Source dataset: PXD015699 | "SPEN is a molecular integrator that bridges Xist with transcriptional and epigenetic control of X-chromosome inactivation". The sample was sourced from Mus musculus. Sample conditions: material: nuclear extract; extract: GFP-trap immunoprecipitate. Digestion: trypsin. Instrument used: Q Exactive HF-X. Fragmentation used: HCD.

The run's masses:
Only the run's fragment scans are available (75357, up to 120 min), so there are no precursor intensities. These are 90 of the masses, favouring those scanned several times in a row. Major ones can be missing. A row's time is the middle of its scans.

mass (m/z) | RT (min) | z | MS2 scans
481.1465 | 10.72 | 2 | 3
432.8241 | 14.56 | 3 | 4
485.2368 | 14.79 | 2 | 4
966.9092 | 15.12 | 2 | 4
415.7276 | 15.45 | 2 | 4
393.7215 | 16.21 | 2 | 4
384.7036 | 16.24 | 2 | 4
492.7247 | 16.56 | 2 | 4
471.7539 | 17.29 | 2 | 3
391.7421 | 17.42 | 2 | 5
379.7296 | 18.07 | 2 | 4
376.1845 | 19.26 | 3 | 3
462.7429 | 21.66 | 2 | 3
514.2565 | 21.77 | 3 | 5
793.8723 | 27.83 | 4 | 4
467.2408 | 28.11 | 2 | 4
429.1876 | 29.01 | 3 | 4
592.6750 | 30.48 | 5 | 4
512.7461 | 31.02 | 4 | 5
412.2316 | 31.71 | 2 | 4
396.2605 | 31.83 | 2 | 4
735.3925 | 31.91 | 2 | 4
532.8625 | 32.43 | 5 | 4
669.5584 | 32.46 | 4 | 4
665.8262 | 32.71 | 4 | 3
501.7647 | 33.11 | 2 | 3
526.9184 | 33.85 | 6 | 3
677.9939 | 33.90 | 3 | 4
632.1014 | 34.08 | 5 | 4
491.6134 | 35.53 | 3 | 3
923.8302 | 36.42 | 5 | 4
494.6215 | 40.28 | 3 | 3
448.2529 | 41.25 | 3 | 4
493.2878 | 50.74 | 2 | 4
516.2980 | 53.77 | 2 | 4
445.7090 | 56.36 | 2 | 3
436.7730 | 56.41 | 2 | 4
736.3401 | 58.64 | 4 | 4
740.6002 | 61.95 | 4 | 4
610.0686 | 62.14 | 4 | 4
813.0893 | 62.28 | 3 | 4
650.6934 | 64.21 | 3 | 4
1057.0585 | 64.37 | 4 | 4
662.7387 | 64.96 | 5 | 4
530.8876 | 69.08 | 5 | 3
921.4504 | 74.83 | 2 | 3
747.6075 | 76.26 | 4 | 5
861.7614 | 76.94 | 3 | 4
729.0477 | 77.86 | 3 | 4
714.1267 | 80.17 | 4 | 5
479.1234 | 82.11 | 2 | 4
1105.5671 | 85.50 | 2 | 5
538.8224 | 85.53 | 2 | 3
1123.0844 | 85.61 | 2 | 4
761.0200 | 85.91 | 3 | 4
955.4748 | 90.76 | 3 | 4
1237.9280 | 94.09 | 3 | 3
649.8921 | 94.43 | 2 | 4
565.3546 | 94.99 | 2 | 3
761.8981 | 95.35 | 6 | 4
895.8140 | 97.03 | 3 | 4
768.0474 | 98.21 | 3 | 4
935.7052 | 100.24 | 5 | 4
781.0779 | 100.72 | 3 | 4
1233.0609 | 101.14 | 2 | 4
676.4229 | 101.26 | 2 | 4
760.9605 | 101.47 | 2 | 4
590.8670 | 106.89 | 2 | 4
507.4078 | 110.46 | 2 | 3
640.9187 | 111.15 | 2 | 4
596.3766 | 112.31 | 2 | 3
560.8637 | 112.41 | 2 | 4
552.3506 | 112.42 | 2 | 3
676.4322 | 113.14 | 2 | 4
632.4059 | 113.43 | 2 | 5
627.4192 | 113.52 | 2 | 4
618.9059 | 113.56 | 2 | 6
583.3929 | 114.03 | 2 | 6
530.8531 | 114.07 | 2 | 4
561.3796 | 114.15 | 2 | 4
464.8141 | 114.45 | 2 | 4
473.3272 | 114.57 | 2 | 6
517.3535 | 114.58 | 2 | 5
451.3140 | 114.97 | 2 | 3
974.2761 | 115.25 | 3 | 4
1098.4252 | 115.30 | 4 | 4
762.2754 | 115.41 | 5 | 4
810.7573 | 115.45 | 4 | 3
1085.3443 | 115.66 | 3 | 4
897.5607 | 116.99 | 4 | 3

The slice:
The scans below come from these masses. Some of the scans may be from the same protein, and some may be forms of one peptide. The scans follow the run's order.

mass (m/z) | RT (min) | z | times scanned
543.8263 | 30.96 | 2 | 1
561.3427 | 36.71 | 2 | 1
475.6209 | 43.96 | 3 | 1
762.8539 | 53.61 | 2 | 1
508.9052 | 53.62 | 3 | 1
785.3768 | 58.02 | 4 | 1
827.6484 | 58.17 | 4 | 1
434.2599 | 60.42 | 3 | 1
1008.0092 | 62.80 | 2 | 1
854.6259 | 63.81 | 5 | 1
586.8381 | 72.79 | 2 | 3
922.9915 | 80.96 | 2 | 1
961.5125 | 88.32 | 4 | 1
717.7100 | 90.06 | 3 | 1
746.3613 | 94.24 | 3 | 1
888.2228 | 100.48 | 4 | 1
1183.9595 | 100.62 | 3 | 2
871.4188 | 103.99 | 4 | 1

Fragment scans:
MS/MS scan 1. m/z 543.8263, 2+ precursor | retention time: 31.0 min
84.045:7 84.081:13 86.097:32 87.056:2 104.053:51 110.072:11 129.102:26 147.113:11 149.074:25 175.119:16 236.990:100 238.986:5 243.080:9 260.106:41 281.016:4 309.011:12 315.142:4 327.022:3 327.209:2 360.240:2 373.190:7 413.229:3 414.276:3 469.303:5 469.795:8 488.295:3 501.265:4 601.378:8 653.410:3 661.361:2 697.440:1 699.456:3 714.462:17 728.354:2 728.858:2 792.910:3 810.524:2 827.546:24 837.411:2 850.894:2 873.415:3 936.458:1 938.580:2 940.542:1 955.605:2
Annotation:
m/z 147.113: y1 +K
m/z 488.295: y4 +RGQ
m/z 601.378: y5 +I
m/z 714.462: y6 +I
m/z 827.546: y7 +I
m/z 414.276: y7++
m/z 955.605: y8 +Q
m/z 260.106: b2 +MQ
m/z 373.190: b3 +I
m/z 940.542: b8
m/z 129.102: y1-H2O
m/z 697.440: y6-NH3
m/z 810.524: y7-NH3
m/z 938.580: y8-NH3
m/z 469.795: y8-NH3++
m/z 243.080: b2-NH3
m/z 84.045: imm. Q-NH3
m/z 84.081: imm. K-NH3
m/z 86.097: imm. L/I
m/z 104.053: imm. M
Candidate: MQIIIRGQK
ID confidence: 99%
Protein: MORC family CW-type zinc finger protein 3 (Morc3, F7BJB9)

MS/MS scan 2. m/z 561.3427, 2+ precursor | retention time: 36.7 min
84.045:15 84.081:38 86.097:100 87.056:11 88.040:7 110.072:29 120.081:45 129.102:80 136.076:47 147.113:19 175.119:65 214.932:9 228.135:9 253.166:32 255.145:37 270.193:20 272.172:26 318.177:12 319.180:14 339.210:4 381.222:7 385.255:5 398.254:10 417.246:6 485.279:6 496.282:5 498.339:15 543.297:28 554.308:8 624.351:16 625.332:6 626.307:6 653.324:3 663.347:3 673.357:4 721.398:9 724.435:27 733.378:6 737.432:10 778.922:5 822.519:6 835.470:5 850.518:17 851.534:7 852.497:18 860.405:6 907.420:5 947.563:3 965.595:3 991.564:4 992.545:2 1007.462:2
Annotation:
m/z 175.119: y1 +R
m/z 272.172: y2 +P
m/z 385.255: y3 +L
m/z 498.339: y4 +I
m/z 724.435: y6 +PE
m/z 852.497: y7 +Q
m/z 270.193: b2 +IR
m/z 398.254: b3 +Q
m/z 624.351: b5 +PE
m/z 737.432: b6 +I
m/z 850.518: b7 +L
m/z 947.563: b8 +P
m/z 255.145: y2-NH3
m/z 835.470: y7-NH3
m/z 991.564: y8-NH3
m/z 496.282: y8-NH3++
m/z 253.166: b2-NH3
m/z 381.222: b3-NH3
m/z 417.246: b7-NH3++
m/z 822.519: a7
m/z 84.045: imm. E-H2O
m/z 86.097: imm. L/I
Candidate: IRQPEILPR
ID confidence: 99%
Protein: MORC family CW-type zinc finger protein 3 (Morc3, F7BJB9)

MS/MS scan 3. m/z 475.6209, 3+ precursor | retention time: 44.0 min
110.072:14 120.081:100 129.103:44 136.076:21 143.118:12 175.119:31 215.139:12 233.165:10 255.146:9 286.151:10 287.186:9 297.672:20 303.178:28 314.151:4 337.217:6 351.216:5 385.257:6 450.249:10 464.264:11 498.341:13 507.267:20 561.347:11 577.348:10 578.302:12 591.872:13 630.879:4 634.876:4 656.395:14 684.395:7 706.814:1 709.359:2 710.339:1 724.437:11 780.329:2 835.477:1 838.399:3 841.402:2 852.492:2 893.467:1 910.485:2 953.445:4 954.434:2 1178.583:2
Compared with scan 2, this peptide measures about 303.17 Da heavier. Shared peaks include scan 2's y1, y3, y4, y6 and y7.
Annotation:
m/z 175.119: y1 +R
m/z 385.257: y3 +LP
m/z 498.341: y4 +I
m/z 724.437: y6 +PE
m/z 852.492: y7 +Q
m/z 561.347: y9++ +IR
m/z 287.186: b4++
m/z 351.216: b5++ +Q
m/z 464.264: b7++ +PE
m/z 577.348: b9++ +IL
m/z 255.146: y2-NH3
m/z 835.477: y7-NH3
m/z 630.879: y10-NH3++
m/z 684.395: b5-NH3
m/z 910.485: b7-NH3
m/z 120.081: imm. F
Candidate: FRIRQPEILPR
ID confidence: 99%
Protein: MORC family CW-type zinc finger protein 3 (Morc3, F7BJB9)

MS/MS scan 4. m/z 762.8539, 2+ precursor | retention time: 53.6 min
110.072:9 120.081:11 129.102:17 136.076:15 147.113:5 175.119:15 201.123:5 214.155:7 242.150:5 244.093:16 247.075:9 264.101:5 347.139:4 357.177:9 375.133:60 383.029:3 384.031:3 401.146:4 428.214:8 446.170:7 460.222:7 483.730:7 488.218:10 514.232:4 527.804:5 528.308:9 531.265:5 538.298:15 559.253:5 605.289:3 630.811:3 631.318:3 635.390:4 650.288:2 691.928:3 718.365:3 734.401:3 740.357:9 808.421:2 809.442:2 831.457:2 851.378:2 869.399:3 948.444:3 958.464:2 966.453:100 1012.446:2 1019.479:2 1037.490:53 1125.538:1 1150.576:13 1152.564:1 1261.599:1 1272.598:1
Annotation:
m/z 175.119: y1 +R
m/z 538.298: y4 +YSL
m/z 740.357: y6 +SD
m/z 869.399: y7 +E
m/z 966.453: y8 +P
m/z 483.730: y8++
m/z 1037.490: y9 +A
m/z 1150.576: y10 +I
m/z 247.075: b2 +MD
m/z 375.133: b3 +Q
m/z 488.218: b4 +I
m/z 559.253: b5 +A
m/z 948.444: y8-H2O
m/z 1019.479: y9-H2O
m/z 1261.599: y11-NH3
m/z 630.811: y11-H2O++
m/z 347.139: a3
m/z 460.222: a4
m/z 201.123: internal SL
m/z 214.155: internal QI-CO
m/z 242.150: internal QI
m/z 244.093: internal DQ
m/z 357.177: internal DQI
m/z 428.214: internal DQIA
m/z 136.076: imm. Y
m/z 631.318: y11-H2O++ iso1
Candidate: MDQIAPESDYSLR
ID confidence: 99%
Protein: MORC family CW-type zinc finger protein 3 (Morc3, F7BJB9)

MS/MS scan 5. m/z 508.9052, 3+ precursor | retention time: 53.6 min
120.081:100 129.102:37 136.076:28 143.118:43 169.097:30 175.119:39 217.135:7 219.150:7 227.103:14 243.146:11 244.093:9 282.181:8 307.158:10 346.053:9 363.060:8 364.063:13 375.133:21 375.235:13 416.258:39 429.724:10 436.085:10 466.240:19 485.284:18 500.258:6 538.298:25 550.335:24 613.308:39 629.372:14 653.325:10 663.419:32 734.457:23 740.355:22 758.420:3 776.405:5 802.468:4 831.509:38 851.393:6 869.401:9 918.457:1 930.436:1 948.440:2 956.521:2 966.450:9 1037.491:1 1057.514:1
Same neutral mass as scan 4, in a different charge state and at about the same time. Recurring here: that scan's b3, y1, y4, y6, y7, y8 and y9.
Annotation:
m/z 175.119: y1 +R
m/z 375.235: y3 +SL
m/z 538.298: y4 +Y
m/z 653.325: y5 +D
m/z 740.355: y6 +S
m/z 869.401: y7 +E
m/z 966.450: y8 +P
m/z 1037.491: y9 +A
m/z 375.133: b3 +MDQ
m/z 851.393: y7-H2O
m/z 948.440: y8-H2O
m/z 282.181: internal IAP
m/z 136.076: imm. Y
Candidate: MDQIAPESDYSLR
ID confidence: 99%
Protein: MORC family CW-type zinc finger protein 3 (Morc3, F7BJB9)

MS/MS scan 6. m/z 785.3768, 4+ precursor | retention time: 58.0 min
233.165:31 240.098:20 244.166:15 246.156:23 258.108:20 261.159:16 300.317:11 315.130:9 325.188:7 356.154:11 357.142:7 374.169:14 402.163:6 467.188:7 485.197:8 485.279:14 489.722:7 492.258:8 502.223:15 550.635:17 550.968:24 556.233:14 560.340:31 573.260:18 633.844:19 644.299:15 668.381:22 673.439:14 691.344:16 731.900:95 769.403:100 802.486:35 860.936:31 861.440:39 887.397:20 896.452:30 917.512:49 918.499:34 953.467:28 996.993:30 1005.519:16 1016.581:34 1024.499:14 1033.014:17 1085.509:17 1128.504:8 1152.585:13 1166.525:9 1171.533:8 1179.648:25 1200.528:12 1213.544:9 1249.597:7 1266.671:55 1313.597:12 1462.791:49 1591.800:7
Annotation:
m/z 802.486: y7
m/z 917.512: y8 +D
m/z 1016.581: y9 +V
m/z 1179.648: y10 +Y
m/z 1266.671: y11 +S
m/z 633.844: y11++
m/z 1462.791: y13 +PV
m/z 731.900: y13++
m/z 860.936: y15++ +EE
m/z 896.452: y16++ +A
m/z 953.467: y17++ +N
m/z 996.993: y18++ +S
m/z 374.169: b4
m/z 502.223: b5 +Q
m/z 573.260: b6 +A
m/z 644.299: b7 +A
m/z 887.397: b10 +ADG
m/z 356.154: b4-H2O
m/z 357.142: b4-NH3
m/z 485.197: b5-NH3
m/z 556.233: b6-NH3
m/z 1128.504: b13-H2O
m/z 258.108: internal AAD
m/z 315.130: internal NAE
m/z 402.163: internal SNAE
m/z 861.440: y15++ iso1
Candidate: STGQQAAADGSTASNAEEPVSYVDGESLKLR
ID confidence: 98%
Protein: MORC family CW-type zinc finger protein 3 (Morc3, F7BJB9)

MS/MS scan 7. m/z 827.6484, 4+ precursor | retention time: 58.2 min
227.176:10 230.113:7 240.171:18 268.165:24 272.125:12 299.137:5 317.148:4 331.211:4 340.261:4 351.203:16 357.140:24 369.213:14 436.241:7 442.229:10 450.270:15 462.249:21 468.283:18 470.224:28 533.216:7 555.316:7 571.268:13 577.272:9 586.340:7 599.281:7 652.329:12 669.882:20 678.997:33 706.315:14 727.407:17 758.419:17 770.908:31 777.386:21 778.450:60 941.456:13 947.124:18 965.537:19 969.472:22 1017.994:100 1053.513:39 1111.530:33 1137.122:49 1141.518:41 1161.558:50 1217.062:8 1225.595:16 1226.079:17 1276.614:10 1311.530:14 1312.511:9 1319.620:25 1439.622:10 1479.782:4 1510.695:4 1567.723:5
Annotation:
m/z 331.211: y3 +GVR
m/z 462.249: y4 +M
m/z 577.272: y5 +D
m/z 706.315: y6 +E
m/z 1311.530: y11
m/z 1439.622: y12 +K
m/z 1567.723: y13 +K
m/z 969.472: y17++
m/z 1017.994: y18++ +P
m/z 678.997: y18+++
m/z 1053.513: y19++ +A
m/z 1161.558: y21++ +TD
m/z 1225.595: y22++ +Q
m/z 1319.620: y24++ +ST
m/z 357.140: b4
m/z 470.224: b5 +I
m/z 571.268: b6 +T
m/z 1217.062: y22-NH3++
m/z 652.329: b7-H2O
m/z 272.125: a3
m/z 442.229: a5
m/z 230.113: internal TQ
m/z 268.165: internal PGI
m/z 299.137: internal STQ-H2O
m/z 317.148: internal STQ
m/z 369.213: internal PGIT
m/z 468.283: internal PGITV
m/z 555.316: internal PGITVS
Candidate: SDPGITVSTQTDAPGLTVKKEESMEEDMGVR
ID confidence: 99%
Protein: MORC family CW-type zinc finger protein 3 (Morc3, F7BJB9)

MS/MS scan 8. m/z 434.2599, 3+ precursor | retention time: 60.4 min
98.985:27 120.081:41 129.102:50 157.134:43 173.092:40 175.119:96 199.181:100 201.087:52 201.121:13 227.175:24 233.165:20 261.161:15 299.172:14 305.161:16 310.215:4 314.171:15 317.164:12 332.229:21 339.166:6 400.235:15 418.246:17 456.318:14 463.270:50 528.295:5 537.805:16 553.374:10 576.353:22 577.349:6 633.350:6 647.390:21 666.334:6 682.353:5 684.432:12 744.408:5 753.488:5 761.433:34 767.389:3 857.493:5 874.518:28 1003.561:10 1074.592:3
Annotation:
m/z 332.229: y3 +GKK
m/z 463.270: y4 +M
m/z 576.353: y5 +I
m/z 647.390: y6 +A
m/z 761.433: y7 +N
m/z 874.518: y8 +L
m/z 1003.561: y9 +E
m/z 1074.592: y10 +A
m/z 537.805: y10++
m/z 227.175: b2 +LL
m/z 129.102: y1-H2O
m/z 744.408: y7-NH3
m/z 857.493: y8-NH3
m/z 199.181: a2
m/z 299.172: internal LNA
m/z 314.171: internal LAE
m/z 317.164: internal MGK
Candidate: LLAELNAIMGKK
ID confidence: 99%
Protein: MORC family CW-type zinc finger protein 3 (Morc3, F7BJB9)

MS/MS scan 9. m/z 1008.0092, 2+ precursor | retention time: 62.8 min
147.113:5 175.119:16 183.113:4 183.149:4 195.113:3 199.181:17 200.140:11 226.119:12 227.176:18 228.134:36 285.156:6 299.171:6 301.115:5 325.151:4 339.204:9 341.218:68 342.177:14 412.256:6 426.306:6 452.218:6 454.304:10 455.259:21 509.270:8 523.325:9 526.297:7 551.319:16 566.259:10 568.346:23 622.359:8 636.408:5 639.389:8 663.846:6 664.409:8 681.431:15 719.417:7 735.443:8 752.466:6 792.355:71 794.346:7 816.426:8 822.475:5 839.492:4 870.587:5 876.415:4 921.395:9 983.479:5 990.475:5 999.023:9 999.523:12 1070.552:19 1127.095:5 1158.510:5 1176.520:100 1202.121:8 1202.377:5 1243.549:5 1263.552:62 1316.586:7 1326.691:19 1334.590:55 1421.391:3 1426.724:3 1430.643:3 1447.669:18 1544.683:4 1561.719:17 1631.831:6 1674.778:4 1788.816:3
Annotation:
m/z 147.113: y1 +K
m/z 452.218: y4 +SSM
m/z 566.259: y5 +N
m/z 792.355: y7 +PE
m/z 921.395: y8 +E
m/z 1176.520: y11 +PAS
m/z 1263.552: y12 +S
m/z 1334.590: y13 +A
m/z 1447.669: y14 +L
m/z 1561.719: y15 +N
m/z 227.176: b2 +II
m/z 341.218: b3 +N
m/z 454.304: b4 +L
m/z 568.346: b5 +N
m/z 681.431: b6 +L
m/z 752.466: b7 +A
m/z 839.492: b8 +S
m/z 1158.510: y11-H2O
m/z 1316.586: y13-H2O
m/z 1430.643: y14-NH3
m/z 1544.683: y15-NH3
m/z 551.319: b5-NH3
m/z 664.409: b6-NH3
m/z 735.443: b7-NH3
m/z 822.475: b8-NH3
m/z 199.181: a2
m/z 426.306: a4
m/z 200.140: internal IN-CO
m/z 228.134: internal IN
m/z 299.171: internal NLA
m/z 342.177: internal NLN
m/z 412.256: internal LNLA
m/z 455.259: internal INLN
Candidate: IINLNLASPASEPENSSMK
ID confidence: 99%
Protein: MORC family CW-type zinc finger protein 3 (Morc3, F7BJB9)

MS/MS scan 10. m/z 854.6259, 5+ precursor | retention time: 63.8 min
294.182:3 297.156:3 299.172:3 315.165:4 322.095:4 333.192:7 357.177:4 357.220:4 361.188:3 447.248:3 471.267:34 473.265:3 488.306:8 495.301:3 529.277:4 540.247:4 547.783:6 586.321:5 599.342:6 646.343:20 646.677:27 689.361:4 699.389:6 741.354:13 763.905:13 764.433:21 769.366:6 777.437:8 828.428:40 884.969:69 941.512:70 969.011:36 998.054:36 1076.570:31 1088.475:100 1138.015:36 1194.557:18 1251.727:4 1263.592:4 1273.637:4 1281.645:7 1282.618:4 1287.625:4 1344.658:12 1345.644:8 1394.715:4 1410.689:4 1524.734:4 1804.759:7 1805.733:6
Annotation:
m/z 488.306: y4
m/z 699.389: y13++
m/z 763.905: y14++ +E
m/z 828.428: y15++ +E
m/z 884.969: y16++ +L
m/z 941.512: y17++ +I
m/z 998.054: y18++ +I
m/z 357.220: b3 +RLS
m/z 471.267: b4 +N
m/z 333.192: b6++ +PP
m/z 764.433: b7 +V
m/z 447.248: b8++ +E
m/z 547.783: b10++ +NS
m/z 1344.658: b12 +SY
m/z 1088.475: b19++
m/z 1138.015: b20++ +V
m/z 1194.557: b21++ +I
m/z 294.182: internal PPV
m/z 297.156: internal LSN-H2O
m/z 315.165: internal LSN
Candidate: RLSNPPVENSSYKNDDDEDVIILEENSTPKPAVDLEVK
ID confidence: 90%
Protein: MORC family CW-type zinc finger protein 3 (Morc3, F7BJB9)

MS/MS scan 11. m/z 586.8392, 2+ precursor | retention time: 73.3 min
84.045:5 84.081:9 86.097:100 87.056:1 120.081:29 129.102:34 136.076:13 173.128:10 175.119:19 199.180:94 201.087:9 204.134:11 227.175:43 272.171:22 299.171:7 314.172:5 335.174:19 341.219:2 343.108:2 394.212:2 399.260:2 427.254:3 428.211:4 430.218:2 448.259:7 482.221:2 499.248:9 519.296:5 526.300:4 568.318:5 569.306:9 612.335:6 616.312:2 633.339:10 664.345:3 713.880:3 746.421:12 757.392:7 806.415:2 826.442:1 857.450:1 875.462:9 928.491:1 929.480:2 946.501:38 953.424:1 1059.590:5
Compared with scan 8, the neutral mass is about 128.09 Da lighter. Shared peaks include that scan's b2. Shifted by that mass: that scan's y3 to 204.134 (y2 here), y4 to 335.174 (y3 here), y5 to 448.259 (y4 here), y6 to 519.296 (y5 here), y7 to 633.339 (y6 here).
Annotation:
m/z 204.134: y2 +GK
m/z 335.174: y3 +M
m/z 448.259: y4 +I
m/z 519.296: y5 +A
m/z 633.339: y6 +N
m/z 746.421: y7 +L
m/z 875.462: y8 +E
m/z 946.501: y9 +A
m/z 1059.590: y10 +L
m/z 227.175: b2 +LL
m/z 427.254: b4 +AE
m/z 129.102: y1-H2O
m/z 616.312: y6-NH3
m/z 857.450: y8-H2O
m/z 928.491: y9-H2O
m/z 929.480: y9-NH3
m/z 199.180: a2
m/z 399.260: a4
m/z 201.087: internal AE
m/z 299.171: internal LNA
m/z 314.172: internal LAE
m/z 428.211: internal AELN
m/z 84.045: imm. E-H2O
m/z 84.081: imm. K-NH3
m/z 86.097: imm. L/I
m/z 87.056: imm. N
Candidate: LLAELNAIMGK
ID confidence: 99%
Protein: MORC family CW-type zinc finger protein 3 (Morc3, F7BJB9)

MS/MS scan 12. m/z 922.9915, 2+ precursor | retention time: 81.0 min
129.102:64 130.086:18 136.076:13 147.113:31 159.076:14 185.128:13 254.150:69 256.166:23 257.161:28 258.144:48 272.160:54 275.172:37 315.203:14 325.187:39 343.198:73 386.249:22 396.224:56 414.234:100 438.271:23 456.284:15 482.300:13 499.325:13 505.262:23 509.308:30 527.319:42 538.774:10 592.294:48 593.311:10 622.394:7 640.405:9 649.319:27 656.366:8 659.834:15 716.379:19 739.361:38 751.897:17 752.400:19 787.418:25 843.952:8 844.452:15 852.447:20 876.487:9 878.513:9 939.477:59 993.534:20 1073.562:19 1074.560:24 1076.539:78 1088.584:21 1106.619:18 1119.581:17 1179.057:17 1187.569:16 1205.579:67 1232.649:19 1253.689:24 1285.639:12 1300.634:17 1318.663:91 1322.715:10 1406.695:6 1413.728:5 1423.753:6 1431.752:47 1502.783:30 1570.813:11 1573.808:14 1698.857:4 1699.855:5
Annotation:
m/z 147.113: y1 +K
m/z 275.172: y2 +Q
m/z 505.262: y4 +TE
m/z 592.294: y5 +S
m/z 739.361: y6 +F
m/z 852.447: y7 +L
m/z 939.477: y8 +S
m/z 1076.539: y9 +H
m/z 538.774: y9++
m/z 1205.579: y10 +E
m/z 1318.663: y11 +L
m/z 659.834: y11++
m/z 1431.752: y12 +I
m/z 716.379: y12++
m/z 1502.783: y13 +A
m/z 751.897: y13++
m/z 1573.808: y14 +A
m/z 787.418: y14++
m/z 843.952: y15++ +L
m/z 159.076: b2 +AS
m/z 272.160: b3 +L
m/z 343.198: b4 +A
m/z 414.234: b5 +A
m/z 527.319: b6 +I
m/z 640.405: b7 +L
m/z 993.534: b10 +EHS
m/z 1106.619: b11 +L
m/z 1253.689: b12 +F
m/z 1570.813: b15 +STE
m/z 1698.857: b16 +Q
m/z 129.102: y1-H2O
m/z 130.086: y1-NH3
m/z 257.161: y2-H2O
m/z 258.144: y2-NH3
m/z 1187.569: y10-H2O
m/z 1413.728: y12-H2O
m/z 254.150: b3-H2O
m/z 325.187: b4-H2O
m/z 396.224: b5-H2O
m/z 509.308: b6-H2O
m/z 622.394: b7-H2O
m/z 1322.715: b13-H2O
m/z 1423.753: b14-H2O
m/z 315.203: a4
m/z 499.325: a6
m/z 185.128: internal LA
m/z 256.166: internal LAA
m/z 752.400: y13++ iso1
m/z 844.452: y15++ iso1
m/z 1699.855: b16 iso1
Candidate: ASLAAILEHSLFSTEQK
ID confidence: 99%
Protein: MORC family CW-type zinc finger protein 3 (Morc3, F7BJB9)

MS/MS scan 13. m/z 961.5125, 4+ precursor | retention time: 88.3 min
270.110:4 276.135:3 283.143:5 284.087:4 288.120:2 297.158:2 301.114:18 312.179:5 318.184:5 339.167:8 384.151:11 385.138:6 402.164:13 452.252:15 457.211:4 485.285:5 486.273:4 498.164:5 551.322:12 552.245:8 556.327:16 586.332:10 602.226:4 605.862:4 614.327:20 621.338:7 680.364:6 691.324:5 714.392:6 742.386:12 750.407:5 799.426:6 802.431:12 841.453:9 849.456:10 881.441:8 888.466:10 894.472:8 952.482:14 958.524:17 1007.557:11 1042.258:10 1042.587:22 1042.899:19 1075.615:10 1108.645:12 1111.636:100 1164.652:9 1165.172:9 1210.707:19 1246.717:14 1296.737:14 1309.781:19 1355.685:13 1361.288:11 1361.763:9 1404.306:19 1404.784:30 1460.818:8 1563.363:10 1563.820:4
Annotation:
m/z 312.179: y2 +HR
m/z 802.431: y6
m/z 1111.636: y9 +PIV
m/z 556.327: y9++
m/z 1210.707: y10 +V
m/z 605.862: y10++
m/z 1309.781: y11 +V
m/z 1296.737: y22++
m/z 1404.306: y24++ +SQ
m/z 1460.818: y25++ +L
m/z 1042.258: y27+++ +GF
m/z 301.114: b3 +NGE
m/z 402.164: b4 +T
m/z 284.087: b3-NH3
m/z 384.151: b4-H2O
m/z 385.138: b4-NH3
m/z 602.226: b6-H2O
m/z 270.110: internal GET-H2O
m/z 288.120: internal GET
m/z 318.184: internal GFL
m/z 1042.587: y27+++ iso1
Candidate: NGETMSVGFLSQTYLEVIKAEHVVVPIVTFNKHR
ID confidence: 90%
Protein: MORC family CW-type zinc finger protein 3 (Morc3, F7BJB9)

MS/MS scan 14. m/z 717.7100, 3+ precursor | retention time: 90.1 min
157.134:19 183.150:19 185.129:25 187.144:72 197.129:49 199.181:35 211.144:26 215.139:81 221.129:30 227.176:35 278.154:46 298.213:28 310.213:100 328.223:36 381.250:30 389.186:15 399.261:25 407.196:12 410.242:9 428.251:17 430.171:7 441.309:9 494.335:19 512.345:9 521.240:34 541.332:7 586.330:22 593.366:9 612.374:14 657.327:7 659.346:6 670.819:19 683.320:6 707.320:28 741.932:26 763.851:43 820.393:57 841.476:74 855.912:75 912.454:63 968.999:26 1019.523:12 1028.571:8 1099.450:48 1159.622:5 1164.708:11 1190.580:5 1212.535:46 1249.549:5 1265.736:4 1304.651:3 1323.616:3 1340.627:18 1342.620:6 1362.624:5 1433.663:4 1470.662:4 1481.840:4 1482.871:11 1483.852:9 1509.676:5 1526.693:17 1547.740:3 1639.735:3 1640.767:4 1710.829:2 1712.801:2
Annotation:
m/z 278.154: y2 +MK
m/z 407.196: y3 +E
m/z 521.240: y4 +N
m/z 707.320: y5 +W
m/z 1099.450: y8 +NDY
m/z 1212.535: y9 +L
m/z 1340.627: y10 +K
m/z 670.819: y10++
m/z 1526.693: y12 +GE
m/z 763.851: y12++
m/z 820.393: y13++ +L
m/z 1710.829: y14 +A
m/z 855.912: y14++
m/z 912.454: y15++ +L
m/z 968.999: y16++ +I
m/z 1019.523: y17++ +T
m/z 215.139: b2 +LT
m/z 328.223: b3 +I
m/z 441.309: b4 +L
m/z 512.345: b5 +A
m/z 389.186: y3-H2O
m/z 1323.616: y10-NH3
m/z 1509.676: y12-NH3
m/z 197.129: b2-H2O
m/z 310.213: b3-H2O
m/z 494.335: b5-H2O
m/z 187.144: a2
m/z 157.134: internal LA-CO
m/z 185.129: internal LA
m/z 199.181: internal IL-CO
m/z 227.176: internal IL
m/z 298.213: internal ILA
m/z 399.261: internal TILA
m/z 428.251: internal LGEK
m/z 430.171: internal WNE
Candidate: LTILALGEKLNDYWNEMK
ID confidence: 99%
Protein: MORC family CW-type zinc finger protein 3 (Morc3, F7BJB9)

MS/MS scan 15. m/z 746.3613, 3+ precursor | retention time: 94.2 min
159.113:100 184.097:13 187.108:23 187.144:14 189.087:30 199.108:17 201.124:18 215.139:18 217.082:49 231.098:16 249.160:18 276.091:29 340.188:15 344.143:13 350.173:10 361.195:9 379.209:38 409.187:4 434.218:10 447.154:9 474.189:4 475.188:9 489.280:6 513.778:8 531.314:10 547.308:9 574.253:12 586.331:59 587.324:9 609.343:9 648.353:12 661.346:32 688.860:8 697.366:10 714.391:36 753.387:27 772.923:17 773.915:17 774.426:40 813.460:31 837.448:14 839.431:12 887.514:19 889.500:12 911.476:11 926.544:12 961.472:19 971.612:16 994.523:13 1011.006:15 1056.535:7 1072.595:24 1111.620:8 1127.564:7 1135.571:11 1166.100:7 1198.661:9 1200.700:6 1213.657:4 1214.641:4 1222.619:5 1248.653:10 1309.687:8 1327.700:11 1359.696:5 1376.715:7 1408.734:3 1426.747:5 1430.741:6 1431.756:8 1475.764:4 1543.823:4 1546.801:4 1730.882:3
Annotation:
m/z 1135.571: y9
m/z 1248.653: y10 +L
m/z 1376.715: y11 +Q
m/z 688.860: y11++
m/z 1475.764: y12 +V
m/z 1546.801: y13 +A
m/z 773.915: y13++
m/z 839.431: y14++ +M
m/z 961.472: y16++ +DE
m/z 1011.006: y17++ +V
m/z 217.082: b2 +SE
m/z 887.514: y7-H2O
m/z 1359.696: y11-NH3
m/z 189.087: a2
Candidate: SEVDEMAVQLDDVFRQLDK
ID confidence: 90%
Protein: MORC family CW-type zinc finger protein 3 (Morc3, F7BJB9)

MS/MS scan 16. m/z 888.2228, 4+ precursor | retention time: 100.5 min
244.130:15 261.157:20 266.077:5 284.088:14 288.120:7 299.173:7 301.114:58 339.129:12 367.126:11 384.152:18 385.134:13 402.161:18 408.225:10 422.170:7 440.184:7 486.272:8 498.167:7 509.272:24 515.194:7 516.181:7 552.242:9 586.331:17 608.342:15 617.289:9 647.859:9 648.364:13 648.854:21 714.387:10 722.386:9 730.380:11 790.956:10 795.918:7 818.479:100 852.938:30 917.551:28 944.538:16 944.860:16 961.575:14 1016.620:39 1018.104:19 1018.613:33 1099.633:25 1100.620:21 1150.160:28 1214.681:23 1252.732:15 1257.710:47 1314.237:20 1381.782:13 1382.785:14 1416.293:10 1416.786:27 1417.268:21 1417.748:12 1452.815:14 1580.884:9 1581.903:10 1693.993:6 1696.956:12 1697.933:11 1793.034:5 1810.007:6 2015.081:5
Against scan 13, the neutral mass is about 293.16 Da lighter. Shared peaks include that scan's b3 and b4. Moved by the same mass, divided by the ion's charge: that scan's y6 to 509.272 (y4 here), y9 to 818.479 (y7 here), y10 to 917.551 (y8 here), y11 to 1016.620 (y9 here), y22++ to 1150.160 (y20++ here).
Annotation:
m/z 261.157: y2 +NK
m/z 408.225: y3 +F
m/z 509.272: y4 +T
m/z 608.342: y5 +V
m/z 818.479: y7 +PI
m/z 917.551: y8 +V
m/z 1016.620: y9 +V
m/z 1252.732: y11 +HV
m/z 1381.782: y12 +E
m/z 1452.815: y13 +A
m/z 790.956: y14++ +K
m/z 1693.993: y15 +I
m/z 1793.034: y16 +V
m/z 961.575: y17++ +E
m/z 1018.104: y18++ +L
m/z 1099.633: y19++ +Y
m/z 1150.160: y20++ +T
m/z 1257.710: y22++ +SQ
m/z 1314.237: y23++ +L
m/z 1416.293: y25++ +GF
m/z 944.538: y25+++
m/z 301.114: b3 +NGE
m/z 402.161: b4 +T
m/z 244.130: y2-NH3
m/z 284.088: b3-NH3
m/z 384.152: b4-H2O
m/z 385.134: b4-NH3
m/z 515.194: b5-H2O
m/z 516.181: b5-NH3
m/z 288.120: internal GET
m/z 1018.613: y18++ iso1
m/z 1382.785: y12 iso1
m/z 1416.786: y25++ iso1
Candidate: NGETMSVGFLSQTYLEVIKAEHVVVPIVTFNK
ID confidence: 99%
Protein: MORC family CW-type zinc finger protein 3 (Morc3, F7BJB9)

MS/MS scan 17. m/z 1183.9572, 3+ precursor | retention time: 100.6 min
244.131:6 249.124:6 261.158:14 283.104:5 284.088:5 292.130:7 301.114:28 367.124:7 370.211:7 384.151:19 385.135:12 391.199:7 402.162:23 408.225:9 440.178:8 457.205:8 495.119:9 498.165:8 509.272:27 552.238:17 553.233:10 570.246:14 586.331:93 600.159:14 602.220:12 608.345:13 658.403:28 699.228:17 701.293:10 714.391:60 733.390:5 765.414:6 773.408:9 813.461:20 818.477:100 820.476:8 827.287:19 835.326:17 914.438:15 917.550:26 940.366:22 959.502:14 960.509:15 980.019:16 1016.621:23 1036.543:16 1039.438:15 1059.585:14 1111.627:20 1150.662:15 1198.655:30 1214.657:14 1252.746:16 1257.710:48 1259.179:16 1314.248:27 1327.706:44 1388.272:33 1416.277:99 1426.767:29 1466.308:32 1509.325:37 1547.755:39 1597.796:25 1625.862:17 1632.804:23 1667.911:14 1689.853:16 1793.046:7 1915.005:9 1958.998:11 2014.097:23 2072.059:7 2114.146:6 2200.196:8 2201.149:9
The same neutral mass as scan 16, at another charge and at about the same time. Shared peaks include scan 16's y7, y8, y9, y11, y16, y22++, y23++ and y25++.
Annotation:
m/z 261.158: y2 +NK
m/z 408.225: y3 +F
m/z 509.272: y4 +T
m/z 608.345: y5 +V
m/z 818.477: y7 +PI
m/z 917.550: y8 +V
m/z 1016.621: y9 +V
m/z 1252.746: y11 +HV
m/z 1793.046: y16
m/z 1257.710: y22++
m/z 1314.248: y23++ +L
m/z 1416.277: y25++ +GF
m/z 1509.325: y27++ +SV
m/z 301.114: b3 +NGE
m/z 402.162: b4 +T
m/z 244.131: y2-NH3
m/z 391.199: y3-NH3
m/z 283.104: b3-H2O
m/z 284.088: b3-NH3
m/z 384.151: b4-H2O
m/z 385.135: b4-NH3
m/z 602.220: b6-H2O
m/z 701.293: b7-H2O
Candidate: NGETMSVGFLSQTYLEVIKAEHVVVPIVTFNK
ID confidence: 90%
Protein: MORC family CW-type zinc finger protein 3 (Morc3, F7BJB9)

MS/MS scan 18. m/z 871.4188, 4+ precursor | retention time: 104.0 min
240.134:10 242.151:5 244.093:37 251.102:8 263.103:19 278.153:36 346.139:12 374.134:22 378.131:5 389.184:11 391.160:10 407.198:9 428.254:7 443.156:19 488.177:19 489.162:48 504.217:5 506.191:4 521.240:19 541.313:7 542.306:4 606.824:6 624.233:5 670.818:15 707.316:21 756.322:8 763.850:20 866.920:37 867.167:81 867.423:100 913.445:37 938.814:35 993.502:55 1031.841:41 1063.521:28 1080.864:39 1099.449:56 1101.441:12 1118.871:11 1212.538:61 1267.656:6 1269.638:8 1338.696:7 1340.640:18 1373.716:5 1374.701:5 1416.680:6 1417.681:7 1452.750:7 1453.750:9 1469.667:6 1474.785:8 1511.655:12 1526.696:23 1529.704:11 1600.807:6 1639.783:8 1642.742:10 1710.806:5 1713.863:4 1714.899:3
Compared with scan 14, this peptide measures about 1331.54 Da heavier. The peaks in common include that scan's y5, y8, y9, y10, y10++, y12, y12++ and y14.
Annotation:
m/z 278.153: y2 +MK
m/z 407.198: y3 +E
m/z 521.240: y4 +N
m/z 707.316: y5 +W
m/z 1099.449: y8 +NDY
m/z 1212.538: y9 +L
m/z 1340.640: y10 +K
m/z 670.818: y10++
m/z 1469.667: y11 +E
m/z 1526.696: y12 +G
m/z 763.850: y12++
m/z 1639.783: y13 +L
m/z 1710.806: y14 +A
m/z 938.814: y23+++
m/z 1118.871: y27+++
m/z 244.093: b2 +QD
m/z 391.160: b3 +F
m/z 506.191: b4 +D
m/z 389.184: y3-H2O
m/z 504.217: y4-NH3
m/z 374.134: b3-NH3
m/z 488.177: b4-H2O
m/z 489.162: b4-NH3
m/z 1642.742: b13-NH3
m/z 913.445: b15-H2O++
m/z 1063.521: b18-NH3++
m/z 866.920: p-H2O++++
m/z 867.167: p-NH3++++
m/z 242.151: internal ALG
m/z 263.103: internal DF
m/z 378.131: internal DFD
m/z 428.254: internal LGEK
m/z 867.423: p-NH3++++ iso1
Candidate: QDFDYTNEYRLTILALGEKLNDYWNEMK
ID confidence: 99%
Protein: MORC family CW-type zinc finger protein 3 (Morc3, F7BJB9)

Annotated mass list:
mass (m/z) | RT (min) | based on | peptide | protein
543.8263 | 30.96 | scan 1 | MQIIIRGQK | Morc3
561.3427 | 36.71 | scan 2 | IRQPEILPR | Morc3
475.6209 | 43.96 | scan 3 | FRIRQPEILPR | Morc3
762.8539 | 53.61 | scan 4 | MDQIAPESDYSLR | Morc3
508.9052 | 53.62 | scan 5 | MDQIAPESDYSLR | Morc3
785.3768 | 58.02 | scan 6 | STGQQAAADGSTASNAEEPVSYVDGESLKLR | Morc3
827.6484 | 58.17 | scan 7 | SDPGITVSTQTDAPGLTVKKEESMEEDMGVR | Morc3
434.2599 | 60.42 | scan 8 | LLAELNAIMGKK | Morc3
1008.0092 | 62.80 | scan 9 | IINLNLASPASEPENSSMK | Morc3
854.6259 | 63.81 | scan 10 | RLSNPPVENSSYKNDDDEDVIILEENSTPKPAVDLEVK | Morc3
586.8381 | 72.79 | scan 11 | LLAELNAIMGK | Morc3
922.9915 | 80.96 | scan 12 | ASLAAILEHSLFSTEQK | Morc3
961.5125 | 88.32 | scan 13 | NGETMSVGFLSQTYLEVIKAEHVVVPIVTFNKHR | Morc3
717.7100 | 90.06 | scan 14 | LTILALGEKLNDYWNEMK | Morc3
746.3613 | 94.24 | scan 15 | SEVDEMAVQLDDVFRQLDK | Morc3
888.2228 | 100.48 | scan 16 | NGETMSVGFLSQTYLEVIKAEHVVVPIVTFNK | Morc3
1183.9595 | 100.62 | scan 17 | NGETMSVGFLSQTYLEVIKAEHVVVPIVTFNK | Morc3
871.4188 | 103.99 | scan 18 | QDFDYTNEYRLTILALGEKLNDYWNEMK | Morc3

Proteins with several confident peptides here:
- Scans 1, 2, 3, 4, 5, 6, 7, 8, 9, 10, 11, 12, 13, 14, 15, 16, 17 and 18: 16 peptides of MORC family CW-type zinc finger protein 3 (Morc3, F7BJB9). These scans cover residues 121-154, 164-192, 240-252, 264-272, 359-386, 474-484, 527-545, 561-598, 639-669, 810-828 and 866-896 of its 942 residues.